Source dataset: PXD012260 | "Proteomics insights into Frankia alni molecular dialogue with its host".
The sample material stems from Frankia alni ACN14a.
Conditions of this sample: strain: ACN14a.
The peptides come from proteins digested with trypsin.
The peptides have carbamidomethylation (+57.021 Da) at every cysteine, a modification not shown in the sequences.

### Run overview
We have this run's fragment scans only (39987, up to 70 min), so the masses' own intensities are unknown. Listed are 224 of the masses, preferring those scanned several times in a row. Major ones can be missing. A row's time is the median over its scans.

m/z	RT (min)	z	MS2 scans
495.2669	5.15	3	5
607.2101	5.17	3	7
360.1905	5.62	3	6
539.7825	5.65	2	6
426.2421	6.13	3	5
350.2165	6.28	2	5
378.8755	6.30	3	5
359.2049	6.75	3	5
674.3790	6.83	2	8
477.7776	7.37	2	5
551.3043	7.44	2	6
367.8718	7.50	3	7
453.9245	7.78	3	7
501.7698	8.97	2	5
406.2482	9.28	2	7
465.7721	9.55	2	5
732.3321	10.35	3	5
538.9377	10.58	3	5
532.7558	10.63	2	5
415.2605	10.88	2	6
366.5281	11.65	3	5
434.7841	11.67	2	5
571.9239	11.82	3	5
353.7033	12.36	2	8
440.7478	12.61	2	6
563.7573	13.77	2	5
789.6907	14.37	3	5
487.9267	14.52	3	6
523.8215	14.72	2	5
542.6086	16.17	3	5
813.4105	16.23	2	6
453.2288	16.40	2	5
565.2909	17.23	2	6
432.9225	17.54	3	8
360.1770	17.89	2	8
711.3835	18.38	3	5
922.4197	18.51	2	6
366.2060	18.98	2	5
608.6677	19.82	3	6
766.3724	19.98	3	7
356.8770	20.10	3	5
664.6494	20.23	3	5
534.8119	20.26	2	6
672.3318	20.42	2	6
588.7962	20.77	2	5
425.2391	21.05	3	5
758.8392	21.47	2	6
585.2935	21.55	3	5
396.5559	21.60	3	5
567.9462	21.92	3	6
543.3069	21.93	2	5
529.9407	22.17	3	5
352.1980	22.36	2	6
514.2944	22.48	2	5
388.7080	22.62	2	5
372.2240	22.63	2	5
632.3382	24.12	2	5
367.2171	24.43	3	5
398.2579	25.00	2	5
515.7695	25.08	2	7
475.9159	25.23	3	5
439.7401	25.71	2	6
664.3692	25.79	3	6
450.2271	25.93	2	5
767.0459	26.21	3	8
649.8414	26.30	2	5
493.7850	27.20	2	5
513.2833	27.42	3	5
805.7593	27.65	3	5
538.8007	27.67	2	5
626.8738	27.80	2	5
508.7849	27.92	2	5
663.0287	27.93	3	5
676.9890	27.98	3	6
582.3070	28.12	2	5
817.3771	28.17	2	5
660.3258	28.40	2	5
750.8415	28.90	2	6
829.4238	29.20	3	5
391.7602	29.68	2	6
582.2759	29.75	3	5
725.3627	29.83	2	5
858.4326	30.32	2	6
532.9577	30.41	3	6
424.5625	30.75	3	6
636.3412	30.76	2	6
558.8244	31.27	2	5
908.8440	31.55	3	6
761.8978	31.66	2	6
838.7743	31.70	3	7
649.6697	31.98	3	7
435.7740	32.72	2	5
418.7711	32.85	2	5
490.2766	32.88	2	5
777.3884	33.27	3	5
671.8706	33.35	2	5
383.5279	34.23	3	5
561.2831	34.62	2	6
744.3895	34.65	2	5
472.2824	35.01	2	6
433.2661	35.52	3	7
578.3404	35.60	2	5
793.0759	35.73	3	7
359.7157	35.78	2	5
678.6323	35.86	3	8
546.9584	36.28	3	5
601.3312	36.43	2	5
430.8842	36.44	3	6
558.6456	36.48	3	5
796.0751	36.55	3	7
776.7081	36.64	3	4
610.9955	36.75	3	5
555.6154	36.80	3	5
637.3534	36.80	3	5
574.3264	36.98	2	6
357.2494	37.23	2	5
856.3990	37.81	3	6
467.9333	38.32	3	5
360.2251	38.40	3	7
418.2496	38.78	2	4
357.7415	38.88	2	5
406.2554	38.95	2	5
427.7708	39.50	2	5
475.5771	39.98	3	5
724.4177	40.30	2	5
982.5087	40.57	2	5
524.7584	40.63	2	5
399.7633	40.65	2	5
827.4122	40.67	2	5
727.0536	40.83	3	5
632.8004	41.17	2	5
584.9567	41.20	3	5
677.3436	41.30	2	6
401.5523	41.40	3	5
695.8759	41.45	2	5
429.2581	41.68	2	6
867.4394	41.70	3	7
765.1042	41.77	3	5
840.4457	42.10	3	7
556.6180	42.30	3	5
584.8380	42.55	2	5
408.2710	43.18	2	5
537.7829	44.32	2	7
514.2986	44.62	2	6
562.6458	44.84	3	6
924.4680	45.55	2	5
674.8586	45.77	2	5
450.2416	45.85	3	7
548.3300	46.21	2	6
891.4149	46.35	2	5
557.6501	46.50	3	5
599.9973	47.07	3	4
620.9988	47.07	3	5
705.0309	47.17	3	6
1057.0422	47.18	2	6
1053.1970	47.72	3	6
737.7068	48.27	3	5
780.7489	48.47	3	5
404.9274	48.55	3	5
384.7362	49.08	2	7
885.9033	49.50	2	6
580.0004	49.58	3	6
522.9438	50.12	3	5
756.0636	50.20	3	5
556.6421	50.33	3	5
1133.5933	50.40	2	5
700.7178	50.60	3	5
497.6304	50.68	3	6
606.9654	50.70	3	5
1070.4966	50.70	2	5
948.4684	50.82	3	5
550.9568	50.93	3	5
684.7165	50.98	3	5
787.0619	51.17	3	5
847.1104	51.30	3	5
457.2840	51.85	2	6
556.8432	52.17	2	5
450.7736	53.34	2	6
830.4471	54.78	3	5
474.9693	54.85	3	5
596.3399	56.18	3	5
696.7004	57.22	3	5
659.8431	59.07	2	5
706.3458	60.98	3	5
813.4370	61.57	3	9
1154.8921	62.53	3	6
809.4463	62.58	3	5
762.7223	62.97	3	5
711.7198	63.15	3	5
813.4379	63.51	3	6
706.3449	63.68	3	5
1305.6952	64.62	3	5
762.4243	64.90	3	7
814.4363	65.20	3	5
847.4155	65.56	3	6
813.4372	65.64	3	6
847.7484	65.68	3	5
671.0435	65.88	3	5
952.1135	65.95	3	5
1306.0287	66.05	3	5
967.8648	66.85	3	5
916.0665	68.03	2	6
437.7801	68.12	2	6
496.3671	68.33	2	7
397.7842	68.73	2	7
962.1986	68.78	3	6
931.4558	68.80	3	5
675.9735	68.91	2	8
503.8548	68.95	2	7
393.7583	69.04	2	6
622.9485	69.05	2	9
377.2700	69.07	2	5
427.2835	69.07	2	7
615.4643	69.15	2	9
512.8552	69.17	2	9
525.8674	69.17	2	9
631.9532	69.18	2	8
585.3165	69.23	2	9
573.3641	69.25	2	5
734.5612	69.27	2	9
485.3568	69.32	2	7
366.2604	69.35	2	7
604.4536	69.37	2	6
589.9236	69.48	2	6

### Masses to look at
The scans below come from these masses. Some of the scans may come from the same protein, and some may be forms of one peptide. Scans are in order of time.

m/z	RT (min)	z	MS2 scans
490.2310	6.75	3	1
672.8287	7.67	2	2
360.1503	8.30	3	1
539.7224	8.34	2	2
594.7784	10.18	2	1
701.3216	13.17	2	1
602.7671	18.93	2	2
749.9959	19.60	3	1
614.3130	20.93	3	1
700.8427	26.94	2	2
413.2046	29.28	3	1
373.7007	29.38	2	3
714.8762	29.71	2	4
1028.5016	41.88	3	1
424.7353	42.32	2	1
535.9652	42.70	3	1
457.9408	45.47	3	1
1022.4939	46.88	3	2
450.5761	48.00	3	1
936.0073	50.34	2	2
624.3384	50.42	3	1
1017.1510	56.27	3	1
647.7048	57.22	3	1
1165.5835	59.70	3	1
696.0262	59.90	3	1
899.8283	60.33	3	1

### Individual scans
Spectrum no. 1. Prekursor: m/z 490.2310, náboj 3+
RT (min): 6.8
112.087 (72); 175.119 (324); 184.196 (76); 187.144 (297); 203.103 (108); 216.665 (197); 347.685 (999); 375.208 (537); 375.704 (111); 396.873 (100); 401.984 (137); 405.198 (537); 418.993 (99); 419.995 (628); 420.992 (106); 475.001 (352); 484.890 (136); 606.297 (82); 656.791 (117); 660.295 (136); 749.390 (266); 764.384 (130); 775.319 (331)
Top candidate: RATESDDAYRER
Confidence in the match: 90%
Source protein: DNA 3'-5' helicase (FRAAL5342, Q0REX7)
Fragment annotation: 112.087 imm. R-NH3, 175.119 y1, 347.685 y5^2, 405.198 y6^2, 606.297 y4-NH3, 656.791 y11^2, 660.295 b6, 775.319 b7

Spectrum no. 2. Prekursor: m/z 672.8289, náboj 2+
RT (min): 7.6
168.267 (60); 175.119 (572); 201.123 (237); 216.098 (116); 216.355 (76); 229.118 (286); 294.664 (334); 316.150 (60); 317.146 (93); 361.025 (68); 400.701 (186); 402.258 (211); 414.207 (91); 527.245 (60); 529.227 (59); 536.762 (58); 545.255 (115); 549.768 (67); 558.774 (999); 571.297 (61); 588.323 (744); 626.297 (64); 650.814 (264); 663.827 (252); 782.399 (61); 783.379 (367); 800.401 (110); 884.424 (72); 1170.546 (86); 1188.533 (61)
Top candidate: VESQTPDGEARR
Confidence in the match: 99%
Source protein: succinate dehydrogenase (sdhA, Q0RE27)
Fragment annotation: 175.119 y1, 201.123 a2, 216.098 internal SQ, 229.118 b2, 316.150 b3, 317.146 internal SQT, 400.701 y7^2, 402.258 y3, 414.207 internal GEAR, 527.245 b5-H2O, 545.255 b5, 549.768 y10-H2O^2, 558.774 y10^2, 571.297 y5-NH3, 588.323 y5, 663.827 precursor-H2O^2, 782.399 y7-H2O, 783.379 y7-NH3, 800.401 y7, 884.424 y8-NH3, 1170.546 b11

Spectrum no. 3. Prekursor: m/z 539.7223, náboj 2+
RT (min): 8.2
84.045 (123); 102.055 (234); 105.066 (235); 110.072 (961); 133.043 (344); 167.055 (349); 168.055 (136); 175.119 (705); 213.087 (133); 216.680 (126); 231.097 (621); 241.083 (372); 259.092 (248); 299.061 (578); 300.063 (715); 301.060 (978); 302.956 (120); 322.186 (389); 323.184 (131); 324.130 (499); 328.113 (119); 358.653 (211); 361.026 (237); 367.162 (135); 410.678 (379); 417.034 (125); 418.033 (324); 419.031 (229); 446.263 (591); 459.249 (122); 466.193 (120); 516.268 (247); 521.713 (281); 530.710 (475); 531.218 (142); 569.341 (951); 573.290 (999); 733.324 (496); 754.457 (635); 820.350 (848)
Top candidate: EESCGGHFR
Confidence in the match: 99%
Source protein: succinate dehydrogenase (sdhA, Q0RE27)
Fragment annotation: 84.045 imm. E-H2O, 102.055 a1, 110.072 imm. H, 133.043 imm. C(cam), 175.119 y1, 231.097 a2, 241.083 b2-H2O, 259.092 b2, 322.186 y2, 328.113 b3-H2O, 358.653 y6-NH3^2, 367.162 y6^2, 410.678 y7^2, 459.249 y3, 466.193 y8-H2O^2, 516.268 y4, 530.710 precursor-H2O^2, 573.290 y5, 733.324 y6, 820.350 y7

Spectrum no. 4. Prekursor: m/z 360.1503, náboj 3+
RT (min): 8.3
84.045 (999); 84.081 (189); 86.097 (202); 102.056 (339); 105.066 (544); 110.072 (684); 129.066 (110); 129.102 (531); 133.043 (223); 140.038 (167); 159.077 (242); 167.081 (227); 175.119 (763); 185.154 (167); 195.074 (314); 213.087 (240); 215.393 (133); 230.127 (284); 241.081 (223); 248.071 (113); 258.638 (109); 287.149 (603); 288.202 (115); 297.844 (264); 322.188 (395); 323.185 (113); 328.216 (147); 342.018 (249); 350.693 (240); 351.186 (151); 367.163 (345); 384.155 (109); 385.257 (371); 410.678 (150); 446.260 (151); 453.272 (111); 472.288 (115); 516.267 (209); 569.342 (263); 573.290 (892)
Same neutral mass as scan 3, in a different charge state and at about the same time. Recurring here: scan 3's y1, y2, y4, y5, y6^2 and y7^2.
Top candidate: EESCGGHFR
Confidence in the match: 99%
Source protein: succinate dehydrogenase (sdhA, Q0RE27)
Fragment annotation: 84.045 imm. E-H2O, 102.056 a1, 110.072 imm. H, 133.043 imm. C(cam), 175.119 y1, 230.127 y3^2, 241.081 b2-H2O, 248.071 internal SC, 258.638 y4^2, 287.149 y5^2, 322.188 y2, 367.163 y6^2, 410.678 y7^2, 516.267 y4, 573.290 y5

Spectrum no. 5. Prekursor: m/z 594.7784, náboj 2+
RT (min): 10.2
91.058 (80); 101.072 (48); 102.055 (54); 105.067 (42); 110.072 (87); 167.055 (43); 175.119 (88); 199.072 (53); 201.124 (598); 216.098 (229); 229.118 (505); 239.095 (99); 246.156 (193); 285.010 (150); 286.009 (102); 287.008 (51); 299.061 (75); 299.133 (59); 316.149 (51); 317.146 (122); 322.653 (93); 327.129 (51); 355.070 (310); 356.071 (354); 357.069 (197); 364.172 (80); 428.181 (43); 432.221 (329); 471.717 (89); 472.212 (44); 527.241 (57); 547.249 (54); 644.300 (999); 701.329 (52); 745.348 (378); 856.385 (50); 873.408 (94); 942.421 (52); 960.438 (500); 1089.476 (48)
Relative to scan 2, the neutral mass is about 156.10 Da lighter. The peaks in common include that scan's b2, b3 and y1. Shifted by that mass, divided by the ion's charge: that scan's y3 to 246.156 (y2 here), y5 to 432.221 (y4 here), y7 to 644.300 (y6 here), y7^2 to 322.653 (y6^2 here).
Top candidate: VESQTPDGEAR
Confidence in the match: 99%
Source protein: succinate dehydrogenase (sdhA, Q0RE27)
Fragment annotation: 101.072 imm. Q, 102.055 imm. E, 175.119 y1, 201.124 a2, 216.098 internal SQ, 229.118 b2, 246.156 y2, 299.133 internal SQT-H2O, 316.149 b3, 317.146 internal SQT, 322.653 y6^2, 364.172 y7-H2O^2, 432.221 y4, 471.717 y9-H2O^2, 472.212 y9-NH3^2, 527.241 b5-H2O, 547.249 y5, 644.300 y6, 745.348 y7, 856.385 y8-NH3, 873.408 y8, 942.421 y9-H2O, 960.438 y9, 1089.476 y10

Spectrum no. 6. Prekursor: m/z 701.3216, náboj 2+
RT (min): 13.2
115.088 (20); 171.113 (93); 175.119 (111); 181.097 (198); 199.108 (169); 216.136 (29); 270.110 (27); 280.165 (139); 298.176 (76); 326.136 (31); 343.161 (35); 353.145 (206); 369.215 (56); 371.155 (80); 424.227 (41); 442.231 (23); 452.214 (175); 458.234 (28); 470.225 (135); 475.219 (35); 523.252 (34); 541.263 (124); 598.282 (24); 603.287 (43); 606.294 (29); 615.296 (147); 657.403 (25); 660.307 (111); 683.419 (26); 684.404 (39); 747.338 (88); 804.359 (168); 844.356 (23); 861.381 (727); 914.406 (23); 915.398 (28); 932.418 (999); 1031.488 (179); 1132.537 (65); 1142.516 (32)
Top candidate: GDPTVAGGSGGAGGGER
Confidence in the match: 99%
Source protein: Uncharacterized protein (FRAAL1687, Q0RQ36)
Fragment annotation: 171.113 internal VA, 175.119 y1, 181.097 internal PT-H2O, 199.108 internal PT, 270.110 b3, 280.165 internal PTV-H2O, 298.176 internal PTV, 343.161 a4, 353.145 b4-H2O, 369.215 internal PTVA, 371.155 b4, 442.231 a5, 452.214 b5-H2O, 470.225 b5, 523.252 b6-H2O, 541.263 b6, 598.282 b7, 603.287 y7, 606.294 y15-H2O^2, 615.296 y15^2, 660.307 y8, 747.338 y9, 804.359 y10, 844.356 y11-NH3, 861.381 y11, 914.406 y12-H2O, 915.398 y12-NH3, 932.418 y12, 1031.488 y13, 1132.537 y14

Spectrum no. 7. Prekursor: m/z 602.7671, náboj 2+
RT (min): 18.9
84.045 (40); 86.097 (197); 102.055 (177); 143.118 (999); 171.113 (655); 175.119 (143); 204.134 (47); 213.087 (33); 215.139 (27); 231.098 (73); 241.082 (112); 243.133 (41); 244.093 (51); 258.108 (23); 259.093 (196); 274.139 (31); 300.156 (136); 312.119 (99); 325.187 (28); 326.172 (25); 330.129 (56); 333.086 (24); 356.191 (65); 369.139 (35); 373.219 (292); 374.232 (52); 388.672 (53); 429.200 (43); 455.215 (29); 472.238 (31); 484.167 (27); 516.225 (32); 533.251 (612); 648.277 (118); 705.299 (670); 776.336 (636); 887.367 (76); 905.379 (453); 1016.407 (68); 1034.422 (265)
Top candidate: GLEEAGDCPTR
Confidence in the match: 99%
Source protein: Leucine-binding protein domain-containing protein (FRAAL3800, Q0RJ69)
Fragment annotation: 84.045 imm. E-H2O, 86.097 imm. L/I, 102.055 imm. E, 143.118 a2, 171.113 b2, 175.119 y1, 215.139 internal LE-CO, 231.098 internal EE-CO, 241.082 internal EE-H2O, 243.133 internal LE, 244.093 internal AGD, 258.108 internal EAG, 259.093 internal EE, 300.156 b3, 312.119 internal EEA-H2O, 330.129 internal EEA, 333.086 internal GDC, 356.191 y3-NH3, 373.219 y3, 388.672 y7^2, 429.200 b4, 516.225 y4-NH3, 533.251 y4, 648.277 y5, 705.299 y6, 776.336 y7, 887.367 y8-H2O, 905.379 y8, 1016.407 y9-H2O, 1034.422 y9

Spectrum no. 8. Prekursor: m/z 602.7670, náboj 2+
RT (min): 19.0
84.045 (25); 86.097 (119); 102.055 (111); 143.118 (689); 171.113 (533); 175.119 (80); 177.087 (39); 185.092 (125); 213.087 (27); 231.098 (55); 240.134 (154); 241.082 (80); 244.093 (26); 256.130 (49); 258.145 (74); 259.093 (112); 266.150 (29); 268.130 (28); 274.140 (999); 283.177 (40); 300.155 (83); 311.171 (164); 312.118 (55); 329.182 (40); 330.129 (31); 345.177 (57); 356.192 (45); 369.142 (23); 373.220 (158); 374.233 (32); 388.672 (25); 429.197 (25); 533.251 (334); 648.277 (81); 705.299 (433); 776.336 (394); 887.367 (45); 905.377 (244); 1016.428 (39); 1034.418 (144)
Same precursor as scan 7 and at about the same time. Recurring here: that scan's y3, y4, y5, y6, y7, y7^2, y8 and y9.
Top candidate: GLEEAGDCPTR
Confidence in the match: 99%
Source protein: Leucine-binding protein domain-containing protein (FRAAL3800, Q0RJ69)
Fragment annotation: 84.045 imm. E-H2O, 86.097 imm. L/I, 102.055 imm. E, 143.118 a2, 171.113 b2, 175.119 y1, 231.098 internal EE-CO, 241.082 internal EE-H2O, 244.093 internal AGD, 259.093 internal EE, 300.155 b3, 312.118 internal EEA-H2O, 330.129 internal EEA, 356.192 y3-NH3, 373.220 y3, 388.672 y7^2, 429.197 b4, 533.251 y4, 648.277 y5, 705.299 y6, 776.336 y7, 887.367 y8-H2O, 905.377 y8, 1034.418 y9

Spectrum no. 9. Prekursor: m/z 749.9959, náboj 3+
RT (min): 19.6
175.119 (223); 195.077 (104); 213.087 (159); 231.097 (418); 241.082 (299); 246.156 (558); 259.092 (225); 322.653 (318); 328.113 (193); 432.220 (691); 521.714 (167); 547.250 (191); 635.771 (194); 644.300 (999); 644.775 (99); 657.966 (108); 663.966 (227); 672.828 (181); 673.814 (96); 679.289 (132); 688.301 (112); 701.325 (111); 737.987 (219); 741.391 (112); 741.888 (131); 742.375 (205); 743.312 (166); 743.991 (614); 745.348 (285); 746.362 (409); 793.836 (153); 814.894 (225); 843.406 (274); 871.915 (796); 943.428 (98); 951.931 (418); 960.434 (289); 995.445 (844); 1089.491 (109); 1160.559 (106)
Compared with scan 5, the neutral mass is about 1059.42 Da heavier. Recurring here: scan 5's y2, y4, y5, y6, y6^2, y7, y9 and y10.
Top candidate: EESCGGHFRVESQTPDGEAR
Confidence in the match: 99%
Source protein: succinate dehydrogenase (sdhA, Q0RE27)
Fragment annotation: 175.119 y1, 213.087 internal PD, 231.097 a2, 241.082 b2-H2O, 246.156 y2, 259.092 b2, 322.653 y6^2, 328.113 b3-H2O, 432.220 y4, 521.714 b9-H2O^2, 547.250 y5, 635.771 b11-H2O^2, 644.300 y6, 644.775 b11^2, 663.966 y18^3, 672.828 y12^2, 679.289 b12-H2O^2, 743.312 b13-H2O^2, 743.991 precursor-H2O^3, 745.348 y7, 746.362 y13^2, 793.836 b14-H2O^2, 814.894 y14^2, 843.406 y15^2, 871.915 y16^2, 951.931 y17^2, 960.434 y9, 995.445 y18^2, 1089.491 y10

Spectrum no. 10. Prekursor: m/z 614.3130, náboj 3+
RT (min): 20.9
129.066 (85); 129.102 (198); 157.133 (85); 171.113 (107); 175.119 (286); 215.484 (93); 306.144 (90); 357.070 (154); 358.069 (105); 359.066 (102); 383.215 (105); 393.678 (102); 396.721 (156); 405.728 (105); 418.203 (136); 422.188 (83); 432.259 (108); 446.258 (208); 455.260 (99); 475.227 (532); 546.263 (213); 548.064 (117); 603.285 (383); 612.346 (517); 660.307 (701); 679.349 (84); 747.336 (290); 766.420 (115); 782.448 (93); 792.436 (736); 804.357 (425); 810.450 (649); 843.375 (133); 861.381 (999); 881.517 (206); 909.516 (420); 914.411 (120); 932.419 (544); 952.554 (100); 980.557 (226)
Compared with scan 6, the neutral mass is about 439.29 Da heavier. Shared peaks include that scan's y1, y7, y8, y9, y10, y11 and y12. Moved by the same mass: that scan's b4 to 810.450 (b8 here), b5 to 909.516 (b9 here), b6 to 980.557 (b10 here).
Top candidate: LAVRGDPTVAGGSGGAGGGER
Confidence in the match: 99%
Source protein: Uncharacterized protein (FRAAL1687, Q0RQ36)
Fragment annotation: 129.066 internal AG, 157.133 a2, 171.113 internal AV, 175.119 y1, 393.678 y10-H2O^2, 396.721 b8-H2O^2, 405.728 b8^2, 418.203 y4, 422.188 y11-H2O^2, 446.258 b9-H2O^2, 455.260 b9^2, 475.227 y5, 546.263 y6, 603.285 y7, 612.346 b6, 660.307 y8, 747.336 y9, 782.448 a8, 792.436 b8-H2O, 804.357 y10, 810.450 b8, 843.375 y11-H2O, 861.381 y11, 881.517 a9, 909.516 b9, 914.411 y12-H2O, 932.419 y12, 952.554 a10, 980.557 b10

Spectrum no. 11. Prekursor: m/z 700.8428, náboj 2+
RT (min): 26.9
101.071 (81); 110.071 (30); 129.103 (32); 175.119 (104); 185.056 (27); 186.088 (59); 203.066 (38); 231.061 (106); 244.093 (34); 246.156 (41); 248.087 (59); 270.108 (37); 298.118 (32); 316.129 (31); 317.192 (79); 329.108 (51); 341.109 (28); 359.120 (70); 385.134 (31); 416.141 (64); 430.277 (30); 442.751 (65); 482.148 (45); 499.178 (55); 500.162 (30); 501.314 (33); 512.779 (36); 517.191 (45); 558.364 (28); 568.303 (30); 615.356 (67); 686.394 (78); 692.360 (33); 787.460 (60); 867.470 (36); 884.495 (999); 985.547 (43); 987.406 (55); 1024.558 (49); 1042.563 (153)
Top candidate: DDQGTPTANAIAAR
Confidence in the match: 99%
Source protein: Leucine-binding protein domain-containing protein (FRAAL3800, Q0RJ69)
Fragment annotation: 101.071 imm. Q, 175.119 y1, 186.088 internal QG, 203.066 a2, 231.061 b2, 244.093 internal DQ, 246.156 y2, 317.192 y3, 341.109 b3-H2O, 359.120 b3, 416.141 b4, 430.277 y4, 442.751 y9^2, 499.178 b5-H2O, 500.162 b5-NH3, 501.314 y5, 512.779 y11-H2O^2, 517.191 b5, 615.356 y6, 686.394 y7, 867.470 y9-NH3, 884.495 y9, 985.547 y10, 1024.558 y11-H2O, 1042.563 y11

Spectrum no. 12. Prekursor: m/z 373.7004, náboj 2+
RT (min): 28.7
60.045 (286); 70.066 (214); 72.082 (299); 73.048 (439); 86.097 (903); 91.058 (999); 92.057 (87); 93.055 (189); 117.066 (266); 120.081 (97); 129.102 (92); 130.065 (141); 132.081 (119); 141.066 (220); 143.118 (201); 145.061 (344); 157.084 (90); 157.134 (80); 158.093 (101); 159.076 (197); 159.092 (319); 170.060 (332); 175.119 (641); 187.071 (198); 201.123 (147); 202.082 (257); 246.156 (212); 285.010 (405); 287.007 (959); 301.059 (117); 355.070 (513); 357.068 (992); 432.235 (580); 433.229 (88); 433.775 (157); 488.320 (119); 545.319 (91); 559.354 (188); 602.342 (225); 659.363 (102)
Top candidate: SGGLWAR
Confidence in the match: 99%
Source protein: Uncharacterized protein (FRAAL1687, Q0RQ36)
Fragment annotation: 60.045 a1, 86.097 imm. L/I, 117.066 a2, 145.061 b2, 158.093 y1-NH3, 159.092 imm. W, 175.119 y1, 202.082 b3, 246.156 y2, 432.235 y3, 545.319 y4, 602.342 y5, 659.363 y6

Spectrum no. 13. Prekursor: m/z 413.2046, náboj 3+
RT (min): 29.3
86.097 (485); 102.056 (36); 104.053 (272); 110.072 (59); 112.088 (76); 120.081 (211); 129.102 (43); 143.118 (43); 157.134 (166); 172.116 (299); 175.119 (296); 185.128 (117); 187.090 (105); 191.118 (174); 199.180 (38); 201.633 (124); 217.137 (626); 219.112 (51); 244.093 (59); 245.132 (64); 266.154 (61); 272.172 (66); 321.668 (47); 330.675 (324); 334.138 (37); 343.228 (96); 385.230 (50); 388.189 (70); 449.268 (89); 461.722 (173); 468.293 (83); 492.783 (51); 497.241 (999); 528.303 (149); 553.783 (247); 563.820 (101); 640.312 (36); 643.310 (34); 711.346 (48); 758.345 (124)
Top candidate: MIAFDEEARR
Confidence in the match: 99%
Source protein: Chaperonin GroEL 3 (groEL3, Q0RBS5) (or a close relative)
Fragment annotation: 86.097 imm. L/I, 102.056 imm. E, 104.053 imm. M, 112.088 imm. R-NH3, 120.081 imm. F, 157.134 internal IA-CO, 175.119 y1, 185.128 internal IA, 191.118 internal AF-CO, 201.633 y3^2, 217.137 a2, 219.112 internal AF, 245.132 b2, 266.154 y4^2, 321.668 y5-H2O^2, 330.675 y5^2, 334.138 internal AFD, 385.230 y3-NH3, 388.189 y6^2, 461.722 y7^2, 497.241 y8^2, 553.783 y9^2, 758.345 y6-NH3

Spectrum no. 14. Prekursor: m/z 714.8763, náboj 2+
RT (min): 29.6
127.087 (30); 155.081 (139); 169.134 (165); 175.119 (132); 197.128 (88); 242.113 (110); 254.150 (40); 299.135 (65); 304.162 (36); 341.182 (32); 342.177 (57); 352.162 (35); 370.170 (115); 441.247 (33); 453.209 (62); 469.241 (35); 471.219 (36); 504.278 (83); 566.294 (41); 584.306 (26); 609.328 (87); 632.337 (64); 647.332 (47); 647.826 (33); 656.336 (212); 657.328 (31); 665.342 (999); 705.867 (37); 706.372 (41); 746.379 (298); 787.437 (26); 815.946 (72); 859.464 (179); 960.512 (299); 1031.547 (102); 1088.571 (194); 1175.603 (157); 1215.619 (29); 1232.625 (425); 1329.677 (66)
Top candidate: VPGSGATINQSLER
Confidence in the match: 99%
Source protein: succinate dehydrogenase (sdhA, Q0RE27)
Fragment annotation: 127.087 internal PG-CO, 155.081 internal PG, 169.134 a2, 175.119 y1, 197.128 b2, 242.113 internal PGS, 254.150 b3, 299.135 internal PGSG, 304.162 y2, 341.182 b4, 370.170 internal PGSGA, 441.247 a6, 469.241 b6, 471.219 internal PGSGAT, 504.278 y4, 632.337 y5, 656.336 y13-H2O^2, 665.342 y13^2, 705.867 precursor-H2O^2, 706.372 precursor-H2O^2 13C, 746.379 y6, 859.464 y7, 960.512 y8, 1031.547 y9, 1088.571 y10, 1175.603 y11, 1232.625 y12, 1329.677 y13

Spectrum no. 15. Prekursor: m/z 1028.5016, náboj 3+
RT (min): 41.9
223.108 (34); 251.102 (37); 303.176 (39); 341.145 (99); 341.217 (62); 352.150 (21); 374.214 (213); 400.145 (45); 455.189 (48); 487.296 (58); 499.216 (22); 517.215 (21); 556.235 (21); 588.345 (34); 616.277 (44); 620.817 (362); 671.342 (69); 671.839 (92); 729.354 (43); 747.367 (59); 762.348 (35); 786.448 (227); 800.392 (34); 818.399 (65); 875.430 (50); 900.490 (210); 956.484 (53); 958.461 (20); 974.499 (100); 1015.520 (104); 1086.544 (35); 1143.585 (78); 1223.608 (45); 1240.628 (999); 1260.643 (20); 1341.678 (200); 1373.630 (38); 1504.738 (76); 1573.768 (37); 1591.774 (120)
Top candidate: LVQSM[Oxidation]TAAGVSDGGTVSYTPGADNPTTIAQR as its M+2 isotope
Confidence in the match: 99%
Source protein: Leucine-binding protein domain-containing protein (FRAAL3800, Q0RJ69)
Fragment annotation: 223.108 internal SY-CO, 251.102 internal SY, 303.176 y2, 341.145 internal PGAD, 341.217 b3, 352.150 internal SYT, 374.214 y3, 455.189 internal PGADN, 487.296 y4, 588.345 y5, 620.817 y12^2, 671.342 y13^2, 671.839 y13^2 13C, 729.354 b7-H2O, 747.367 b7, 786.448 y7, 800.392 b8-H2O, 818.399 b8, 875.430 b9, 900.490 y8, 956.484 b10-H2O, 974.499 b10, 1015.520 y9, 1086.544 y10, 1143.585 y11, 1223.608 y12-NH3, 1240.628 y12, 1341.678 y13, 1373.630 b15-H2O, 1504.738 y14, 1573.768 y15-H2O, 1591.774 y15

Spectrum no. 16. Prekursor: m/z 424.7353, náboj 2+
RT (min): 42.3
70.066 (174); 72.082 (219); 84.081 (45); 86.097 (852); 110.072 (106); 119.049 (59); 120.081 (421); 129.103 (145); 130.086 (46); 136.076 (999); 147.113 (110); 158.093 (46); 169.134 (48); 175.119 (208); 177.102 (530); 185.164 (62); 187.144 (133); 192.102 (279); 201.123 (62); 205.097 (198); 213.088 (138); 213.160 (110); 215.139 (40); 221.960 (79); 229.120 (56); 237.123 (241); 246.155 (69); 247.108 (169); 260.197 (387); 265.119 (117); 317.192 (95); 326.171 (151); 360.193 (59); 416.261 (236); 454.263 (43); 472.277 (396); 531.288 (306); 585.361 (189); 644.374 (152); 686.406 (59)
Top candidate: GFLDVAAR
Confidence in the match: 99%
Source protein: DUF4139 domain-containing protein (FRAAL0646, Q0RSY4)
Fragment annotation: 72.082 imm. V, 86.097 imm. L/I, 120.081 imm. F, 158.093 y1-NH3, 175.119 y1, 177.102 a2, 205.097 b2, 246.155 y2, 317.192 y3, 416.261 y4, 531.288 y5, 644.374 y6

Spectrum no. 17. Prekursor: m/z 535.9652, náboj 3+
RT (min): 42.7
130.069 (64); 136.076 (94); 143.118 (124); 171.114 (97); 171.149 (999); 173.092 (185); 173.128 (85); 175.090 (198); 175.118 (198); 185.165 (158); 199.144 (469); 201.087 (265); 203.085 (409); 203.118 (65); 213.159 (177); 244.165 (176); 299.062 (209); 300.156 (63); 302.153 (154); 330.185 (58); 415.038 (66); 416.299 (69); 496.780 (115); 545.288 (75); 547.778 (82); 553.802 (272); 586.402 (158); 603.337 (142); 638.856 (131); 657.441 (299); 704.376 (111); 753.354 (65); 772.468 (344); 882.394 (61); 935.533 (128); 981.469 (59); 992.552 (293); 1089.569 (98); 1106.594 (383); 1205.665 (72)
Top candidate: VVMAVNGYDAGLLKR
Confidence in the match: 99%
Source protein: Leucine-binding protein domain-containing protein (FRAAL3800, Q0RJ69)
Fragment annotation: 136.076 imm. Y, 143.118 internal AV-CO, 171.114 internal AV, 171.149 a2, 175.090 internal MA-CO, 175.118 y1, 199.144 b2, 203.085 internal MA, 302.153 internal VMA, 330.185 b3, 416.299 y3, 496.780 y9^2, 545.288 y10-NH3^2, 553.802 y10^2, 586.402 y5, 603.337 y11^2, 638.856 y12^2, 657.441 y6, 704.376 y13^2, 772.468 y7, 935.533 y8, 992.552 y9, 1089.569 y10-NH3, 1106.594 y10, 1205.665 y11
Likely interfering peptide: AEVLVLVEHADGEPK [z=3] - 201.087 b2, 244.165 y2, 300.156 b3, 753.354 y7, 882.394 y8, 981.469 y9

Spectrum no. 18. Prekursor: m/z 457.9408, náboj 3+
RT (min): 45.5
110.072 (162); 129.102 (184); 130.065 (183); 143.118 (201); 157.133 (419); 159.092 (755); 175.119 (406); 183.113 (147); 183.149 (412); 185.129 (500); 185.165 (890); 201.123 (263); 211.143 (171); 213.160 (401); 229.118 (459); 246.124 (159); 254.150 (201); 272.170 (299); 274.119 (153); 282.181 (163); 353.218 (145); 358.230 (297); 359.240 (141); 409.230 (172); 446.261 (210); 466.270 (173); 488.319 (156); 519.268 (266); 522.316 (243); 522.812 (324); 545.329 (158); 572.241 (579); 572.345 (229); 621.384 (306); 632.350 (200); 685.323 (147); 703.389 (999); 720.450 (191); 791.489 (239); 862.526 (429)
Top candidate: LDAPIAAVVIHPR
Confidence in the match: 99%
Source protein: DUF4139 domain-containing protein (FRAAL0646, Q0RSY4)
Fragment annotation: 110.072 imm. H, 175.119 y1, 201.123 a2, 229.118 b2, 272.170 y2, 282.181 internal API, 353.218 internal APIA, 409.230 y3, 522.316 y4, 621.384 y5, 720.450 y6, 791.489 y7, 862.526 y8

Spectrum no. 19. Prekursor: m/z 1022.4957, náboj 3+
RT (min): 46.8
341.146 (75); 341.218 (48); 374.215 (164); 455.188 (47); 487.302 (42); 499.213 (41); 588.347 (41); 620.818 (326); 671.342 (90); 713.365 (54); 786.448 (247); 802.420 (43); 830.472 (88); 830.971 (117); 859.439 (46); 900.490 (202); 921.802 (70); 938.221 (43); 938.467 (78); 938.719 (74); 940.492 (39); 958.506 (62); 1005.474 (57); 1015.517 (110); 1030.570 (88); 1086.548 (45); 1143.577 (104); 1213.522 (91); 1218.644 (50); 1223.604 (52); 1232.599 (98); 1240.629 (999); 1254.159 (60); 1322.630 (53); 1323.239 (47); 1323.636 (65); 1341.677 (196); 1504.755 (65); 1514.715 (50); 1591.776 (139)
Top candidate: LVQSMTAAGVSDGGTVSYTPGADNPTTIAQR
Confidence in the match: 99%
Source protein: Leucine-binding protein domain-containing protein (FRAAL3800, Q0RJ69)
Fragment annotation: 341.146 internal PGAD, 341.218 b3, 374.215 y3, 455.188 internal PGADN, 487.302 y4, 588.347 y5, 620.818 y12^2, 671.342 y13^2, 713.365 b7-H2O, 786.448 y7, 802.420 b8, 859.439 b9, 900.490 y8, 940.492 b10-H2O, 958.506 b10, 1015.517 y9, 1086.548 y10, 1143.577 y11, 1223.604 y12-NH3, 1240.629 y12, 1341.677 y13, 1591.776 y15

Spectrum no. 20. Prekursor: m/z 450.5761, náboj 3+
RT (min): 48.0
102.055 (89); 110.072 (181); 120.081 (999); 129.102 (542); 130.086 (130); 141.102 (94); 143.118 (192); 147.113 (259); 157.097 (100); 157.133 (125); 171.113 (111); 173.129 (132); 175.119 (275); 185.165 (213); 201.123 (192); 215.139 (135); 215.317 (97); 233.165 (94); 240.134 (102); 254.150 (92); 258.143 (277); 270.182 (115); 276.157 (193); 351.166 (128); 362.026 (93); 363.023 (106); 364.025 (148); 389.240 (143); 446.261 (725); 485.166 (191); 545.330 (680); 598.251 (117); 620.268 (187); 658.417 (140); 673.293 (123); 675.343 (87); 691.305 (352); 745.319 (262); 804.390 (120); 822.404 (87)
Top candidate: no reliable match
Some peaks fit a peptide that may have been co-isolated: DKGDFGAIVGLEK [z=3] - 147.113 y1, 276.157 y2, 389.240 y3, 446.261 y4, 545.330 y5, 620.268 b6, 658.417 y6, 691.305 b7, 804.390 b8

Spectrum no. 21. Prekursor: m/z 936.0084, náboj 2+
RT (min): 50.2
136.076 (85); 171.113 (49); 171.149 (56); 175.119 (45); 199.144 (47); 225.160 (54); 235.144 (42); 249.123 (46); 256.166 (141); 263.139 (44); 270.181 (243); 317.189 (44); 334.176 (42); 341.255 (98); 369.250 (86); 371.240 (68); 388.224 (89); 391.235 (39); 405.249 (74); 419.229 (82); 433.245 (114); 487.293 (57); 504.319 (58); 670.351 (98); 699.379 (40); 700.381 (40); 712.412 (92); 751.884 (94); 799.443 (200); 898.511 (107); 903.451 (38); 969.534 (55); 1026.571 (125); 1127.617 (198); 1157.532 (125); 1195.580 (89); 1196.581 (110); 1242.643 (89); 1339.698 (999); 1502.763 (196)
Top candidate: IGVVYPDTGAVSGPLQAAR
Confidence in the match: 99%
Source protein: Leucine-binding protein domain-containing protein (FRAAL3800, Q0RJ69)
Fragment annotation: 136.076 imm. Y, 171.113 b2, 171.149 internal VV-CO, 175.119 y1, 199.144 internal VV, 235.144 internal VY-CO, 256.166 internal GVV, 263.139 internal VY, 270.181 b3, 341.255 a4, 369.250 b4, 419.229 internal GVVY, 670.351 y14^2, 712.412 y7, 751.884 y15^2, 799.443 y8, 898.511 y9, 1026.571 y11, 1127.617 y12, 1242.643 y13, 1339.698 y14, 1502.763 y15

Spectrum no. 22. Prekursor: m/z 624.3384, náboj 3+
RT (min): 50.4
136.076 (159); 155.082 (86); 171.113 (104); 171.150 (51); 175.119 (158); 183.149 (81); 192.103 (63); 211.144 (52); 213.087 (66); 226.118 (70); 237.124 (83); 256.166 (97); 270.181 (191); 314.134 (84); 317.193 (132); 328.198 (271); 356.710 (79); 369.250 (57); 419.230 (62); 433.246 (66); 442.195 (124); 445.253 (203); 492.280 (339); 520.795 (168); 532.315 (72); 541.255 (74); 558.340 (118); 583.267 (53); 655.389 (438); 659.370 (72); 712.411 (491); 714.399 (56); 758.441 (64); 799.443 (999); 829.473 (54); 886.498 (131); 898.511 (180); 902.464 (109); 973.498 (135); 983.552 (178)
The same neutral mass as scan 21, in a different charge state and at about the same time. The peaks in common include that scan's b2, b3, b4, y1, y7, y8 and y9.
Top candidate: IGVVYPDTGAVSGPLQAAR
Confidence in the match: 99%
Source protein: Leucine-binding protein domain-containing protein (FRAAL3800, Q0RJ69)
Fragment annotation: 136.076 imm. Y, 155.082 internal GP, 171.113 b2, 175.119 y1, 183.149 internal PL-CO, 211.144 internal PL, 213.087 internal PD, 256.166 internal GVV, 270.181 b3, 314.134 internal PDT, 317.193 y3, 328.198 y6^2, 356.710 y7^2, 369.250 b4, 419.230 internal GVVY, 442.195 internal PDTGA, 445.253 y4, 532.315 b5, 558.340 y5, 655.389 y6, 712.411 y7, 799.443 y8, 898.511 y9, 902.464 b9, 973.498 b10

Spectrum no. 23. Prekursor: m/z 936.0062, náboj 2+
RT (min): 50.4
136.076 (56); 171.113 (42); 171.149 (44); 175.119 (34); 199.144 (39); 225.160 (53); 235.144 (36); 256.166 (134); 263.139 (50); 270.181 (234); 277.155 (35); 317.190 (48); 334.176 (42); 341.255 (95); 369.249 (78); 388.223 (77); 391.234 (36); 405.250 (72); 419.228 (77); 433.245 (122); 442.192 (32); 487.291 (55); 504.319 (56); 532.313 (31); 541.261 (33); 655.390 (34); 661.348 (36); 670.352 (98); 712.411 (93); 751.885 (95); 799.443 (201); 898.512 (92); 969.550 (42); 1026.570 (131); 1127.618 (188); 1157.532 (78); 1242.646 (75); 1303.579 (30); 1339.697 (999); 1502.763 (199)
The same precursor as scan 21 and at about the same time. The peaks in common include that scan's y9, y11, y12, y13, y14, y14^2, y15 and y15^2.
Top candidate: IGVVYPDTGAVSGPLQAAR
Confidence in the match: 99%
Source protein: Leucine-binding protein domain-containing protein (FRAAL3800, Q0RJ69)
Fragment annotation: 136.076 imm. Y, 171.113 b2, 171.149 internal VV-CO, 175.119 y1, 199.144 internal VV, 235.144 internal VY-CO, 256.166 internal GVV, 263.139 internal VY, 270.181 b3, 317.190 y3, 341.255 a4, 369.249 b4, 419.228 internal GVVY, 442.192 internal PDTGA, 504.319 a5, 532.313 b5, 541.261 internal PDTGAV, 655.390 y6, 661.348 y14-H2O^2, 670.352 y14^2, 712.411 y7, 751.885 y15^2, 799.443 y8, 898.512 y9, 969.550 y10, 1026.570 y11, 1127.618 y12, 1242.646 y13, 1339.697 y14, 1502.763 y15

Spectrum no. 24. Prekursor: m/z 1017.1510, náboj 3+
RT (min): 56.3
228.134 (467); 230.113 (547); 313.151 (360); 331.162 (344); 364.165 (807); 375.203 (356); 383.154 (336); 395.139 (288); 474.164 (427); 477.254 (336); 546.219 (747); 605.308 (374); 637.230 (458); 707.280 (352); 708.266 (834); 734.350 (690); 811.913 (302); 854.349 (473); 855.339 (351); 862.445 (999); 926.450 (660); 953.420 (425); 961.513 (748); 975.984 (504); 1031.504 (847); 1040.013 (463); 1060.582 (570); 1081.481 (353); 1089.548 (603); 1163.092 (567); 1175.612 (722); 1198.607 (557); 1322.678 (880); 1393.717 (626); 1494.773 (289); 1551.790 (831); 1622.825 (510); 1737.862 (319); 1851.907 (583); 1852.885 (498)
Top candidate: QTTCYAFVQVNDAGTAFDVVKEQLCGK
Confidence in the match: 99%
Source protein: Leucine-binding protein domain-containing protein (FRAAL3800, Q0RJ69)
Fragment annotation: 228.134 internal VQ, 230.113 b2, 313.151 b3-H2O, 331.162 b3, 364.165 y3, 375.203 internal FVQ, 395.139 internal CYA, 474.164 b4-NH3, 477.254 y4, 605.308 y5, 637.230 b5-NH3, 707.280 b6-H2O, 708.266 b6-NH3, 734.350 y6, 811.913 y15^2, 854.349 b7-H2O, 855.339 b7-NH3, 862.445 y7, 926.450 y17^2, 953.420 b8-H2O, 961.513 y8, 975.984 y18^2, 1031.504 y19-NH3^2, 1040.013 y19^2, 1060.582 y9, 1081.481 b9-H2O, 1089.548 y20^2, 1163.092 y21^2, 1175.612 y10, 1198.607 y22^2, 1322.678 y11, 1393.717 y12, 1494.773 y13, 1551.790 y14, 1622.825 y15, 1737.862 y16, 1851.907 y17

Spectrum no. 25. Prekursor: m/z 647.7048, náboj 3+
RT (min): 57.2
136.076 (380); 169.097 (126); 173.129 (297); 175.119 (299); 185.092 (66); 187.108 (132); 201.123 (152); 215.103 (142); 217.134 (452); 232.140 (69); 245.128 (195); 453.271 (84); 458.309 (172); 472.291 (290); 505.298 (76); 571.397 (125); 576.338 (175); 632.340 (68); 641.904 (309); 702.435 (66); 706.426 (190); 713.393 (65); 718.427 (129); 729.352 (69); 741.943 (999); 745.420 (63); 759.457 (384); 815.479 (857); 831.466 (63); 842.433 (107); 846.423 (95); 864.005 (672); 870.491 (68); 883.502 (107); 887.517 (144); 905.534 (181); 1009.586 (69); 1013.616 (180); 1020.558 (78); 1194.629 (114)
Top candidate: VDPFAELRPVVFVPTVR
Confidence in the match: 99%
Source protein: Homoserine kinase (thrB, Q0RD97)
Fragment annotation: 175.119 y1, 187.108 a2, 215.103 b2, 217.134 internal PF-CO, 245.128 internal PF, 472.291 y4, 576.338 y15^3, 641.904 y11^2, 706.426 y12^2, 718.427 y6, 741.943 y13^2, 815.479 y14^2, 864.005 y15^2, 1013.616 y9
Likely interfering peptide: TVDAYTVSGYQGMLGLIR [z=3] - 201.123 b2, 458.309 y4, 571.397 y5, 702.435 y6, 759.457 y7, 887.517 y8, 1194.629 y11

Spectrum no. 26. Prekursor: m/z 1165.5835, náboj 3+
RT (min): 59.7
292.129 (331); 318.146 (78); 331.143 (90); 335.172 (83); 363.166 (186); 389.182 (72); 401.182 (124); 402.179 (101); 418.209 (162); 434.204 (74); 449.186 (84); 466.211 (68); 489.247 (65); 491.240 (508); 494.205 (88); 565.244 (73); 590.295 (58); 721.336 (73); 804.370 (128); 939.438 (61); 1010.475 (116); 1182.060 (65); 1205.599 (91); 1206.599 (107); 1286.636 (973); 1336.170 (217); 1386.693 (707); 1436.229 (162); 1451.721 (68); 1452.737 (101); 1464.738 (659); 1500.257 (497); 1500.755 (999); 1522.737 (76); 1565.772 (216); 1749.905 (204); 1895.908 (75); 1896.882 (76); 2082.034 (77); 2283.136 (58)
Top candidate: YGAAMAGVTVPLFYRPFESSGPAIAAYVDAMNR as its M+2 isotope
Confidence in the match: 90%
Source protein: Leucine-binding protein domain-containing protein (FRAAL3800, Q0RJ69)
Fragment annotation: 292.129 b3, 331.143 internal GAAM, 335.172 a4, 363.166 b4, 466.211 a5, 491.240 y4, 494.205 b5, 565.244 b6, 721.336 b8, 804.370 b9-H2O, 939.438 y8, 1010.475 y9, 1286.636 y23^2, 1336.170 y24^2, 1386.693 y25^2, 1436.229 y26^2, 1464.738 y27^2, 1500.257 y28^2, 1500.755 y28^2 13C, 1522.737 y15, 1565.772 y29^2, 1895.908 y18

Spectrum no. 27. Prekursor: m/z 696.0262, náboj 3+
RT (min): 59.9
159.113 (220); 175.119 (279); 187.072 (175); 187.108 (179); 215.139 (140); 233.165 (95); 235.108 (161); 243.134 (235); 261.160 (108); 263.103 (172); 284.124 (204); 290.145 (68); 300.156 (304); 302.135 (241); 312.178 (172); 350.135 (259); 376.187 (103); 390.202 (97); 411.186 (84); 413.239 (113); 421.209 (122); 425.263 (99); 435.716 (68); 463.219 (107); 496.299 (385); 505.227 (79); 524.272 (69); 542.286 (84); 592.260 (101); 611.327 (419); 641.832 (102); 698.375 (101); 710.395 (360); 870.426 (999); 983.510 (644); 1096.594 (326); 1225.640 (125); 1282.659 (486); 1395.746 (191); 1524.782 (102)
Top candidate: VSDFLELGELLCVDALHR
Confidence in the match: 99%
Source protein: succinate dehydrogenase (sdhA, Q0RE27)
Fragment annotation: 159.113 a2, 175.119 y1, 187.072 internal GE, 187.108 b2, 215.139 internal LE-CO, 233.165 internal FL-CO, 235.108 internal DF-CO, 243.134 internal LE, 261.160 internal FL, 263.103 internal DF, 284.124 b3-H2O, 300.156 internal ELG, 302.135 b3, 312.178 y2, 350.135 internal SDF, 376.187 internal DFL, 390.202 internal FLE, 413.239 internal LELG, 425.263 y3, 435.716 y7^2, 463.219 internal SDFL, 496.299 y4, 505.227 internal DFLE, 611.327 y5, 641.832 y11^2, 698.375 y12^2, 710.395 y6, 870.426 y7, 983.510 y8, 1096.594 y9, 1225.640 y10, 1282.659 y11, 1395.746 y12, 1524.782 y13

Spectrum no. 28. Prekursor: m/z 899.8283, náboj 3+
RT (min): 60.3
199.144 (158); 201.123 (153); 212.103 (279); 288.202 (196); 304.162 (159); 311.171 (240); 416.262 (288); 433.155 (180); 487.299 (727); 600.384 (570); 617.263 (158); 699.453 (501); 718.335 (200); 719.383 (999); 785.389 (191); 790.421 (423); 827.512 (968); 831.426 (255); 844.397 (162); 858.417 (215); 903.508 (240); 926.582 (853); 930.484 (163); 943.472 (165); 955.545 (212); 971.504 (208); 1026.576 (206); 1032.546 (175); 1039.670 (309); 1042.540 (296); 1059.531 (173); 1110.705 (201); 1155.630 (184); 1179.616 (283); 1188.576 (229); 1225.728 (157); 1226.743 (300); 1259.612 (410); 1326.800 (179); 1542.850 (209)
Top candidate: VVDSGADTLLAITDTDALVQVLAQLR
Confidence in the match: 99%
Source protein: Leucine-binding protein domain-containing protein (FRAAL3800, Q0RJ69)
Fragment annotation: 199.144 b2, 288.202 y2, 416.262 y3, 433.155 internal TDTD, 487.299 y4, 600.384 y5, 699.453 y6, 827.512 y7, 858.417 b9, 926.582 y8, 971.504 b10, 1039.670 y9, 1042.540 b11, 1110.705 y10, 1155.630 b12, 1225.728 y11, 1542.850 y14

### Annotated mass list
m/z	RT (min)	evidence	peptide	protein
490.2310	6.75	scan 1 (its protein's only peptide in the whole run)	RATESDDAYRER	DNA 3'-5' helicase (Q0REX7) (rests on one peptide)
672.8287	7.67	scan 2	VESQTPDGEARR	sdhA
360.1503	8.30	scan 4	EESCGGHFR	sdhA
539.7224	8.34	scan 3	EESCGGHFR	sdhA
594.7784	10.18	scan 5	VESQTPDGEAR	sdhA
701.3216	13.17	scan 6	GDPTVAGGSGGAGGGER	Uncharacterized protein (Q0RQ36)
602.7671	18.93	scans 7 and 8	GLEEAGDCPTR	Leucine-binding protein domain-containing protein (Q0RJ69)
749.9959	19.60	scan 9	EESCGGHFRVESQTPDGEAR	sdhA
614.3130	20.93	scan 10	LAVRGDPTVAGGSGGAGGGER	Uncharacterized protein (Q0RQ36)
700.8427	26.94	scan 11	DDQGTPTANAIAAR	Leucine-binding protein domain-containing protein (Q0RJ69)
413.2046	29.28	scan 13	MIAFDEEARR	groEL3 (or a close relative)
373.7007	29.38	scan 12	SGGLWAR	Uncharacterized protein (Q0RQ36)
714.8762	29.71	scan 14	VPGSGATINQSLER	sdhA
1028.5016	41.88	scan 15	LVQSM[Oxidation]TAAGVSDGGTVSYTPGADNPTTIAQR as its M+2 isotope	Leucine-binding protein domain-containing protein (Q0RJ69)
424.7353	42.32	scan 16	GFLDVAAR	DUF4139 domain-containing protein (Q0RSY4)
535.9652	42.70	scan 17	VVMAVNGYDAGLLKR	Leucine-binding protein domain-containing protein (Q0RJ69)
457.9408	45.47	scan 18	LDAPIAAVVIHPR	DUF4139 domain-containing protein (Q0RSY4)
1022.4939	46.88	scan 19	LVQSMTAAGVSDGGTVSYTPGADNPTTIAQR	Leucine-binding protein domain-containing protein (Q0RJ69)
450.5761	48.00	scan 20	unknown	-
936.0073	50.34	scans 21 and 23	IGVVYPDTGAVSGPLQAAR	Leucine-binding protein domain-containing protein (Q0RJ69)
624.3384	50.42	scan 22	IGVVYPDTGAVSGPLQAAR	Leucine-binding protein domain-containing protein (Q0RJ69)
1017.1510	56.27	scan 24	QTTCYAFVQVNDAGTAFDVVKEQLCGK	Leucine-binding protein domain-containing protein (Q0RJ69)
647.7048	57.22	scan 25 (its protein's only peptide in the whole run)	VDPFAELRPVVFVPTVR	thrB (rests on one peptide)
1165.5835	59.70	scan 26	YGAAMAGVTVPLFYRPFESSGPAIAAYVDAMNR as its M+2 isotope	Leucine-binding protein domain-containing protein (Q0RJ69)
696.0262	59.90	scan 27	VSDFLELGELLCVDALHR	sdhA
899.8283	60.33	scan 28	VVDSGADTLLAITDTDALVQVLAQLR	Leucine-binding protein domain-containing protein (Q0RJ69)

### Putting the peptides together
- Scans 2, 3, 4, 5, 9, 14 and 27: 6 peptides of succinate dehydrogenase (sdhA, Q0RE27). These scans cover residues 550-563 and 567-605 of its 645 residues.
- Scans 6, 10 and 12: 3 peptides of Uncharacterized protein (FRAAL1687, Q0RQ36). These scans cover residues 2-8 and 214-234 of its 355 residues.
- Scans 7, 8, 11, 15, 17, 19, 21, 22, 23, 24, 26 and 28: 8 peptides of Leucine-binding protein domain-containing protein (FRAAL3800, Q0RJ69). These scans cover residues 47-65, 92-105, 196-252, 260-307, 333-343 and 374-400 of its 404 residues.
- Scans 16 and 18: 2 peptides of DUF4139 domain-containing protein (FRAAL0646, Q0RSY4). These scans cover residues 12-24 and 122-129 of its 615 residues.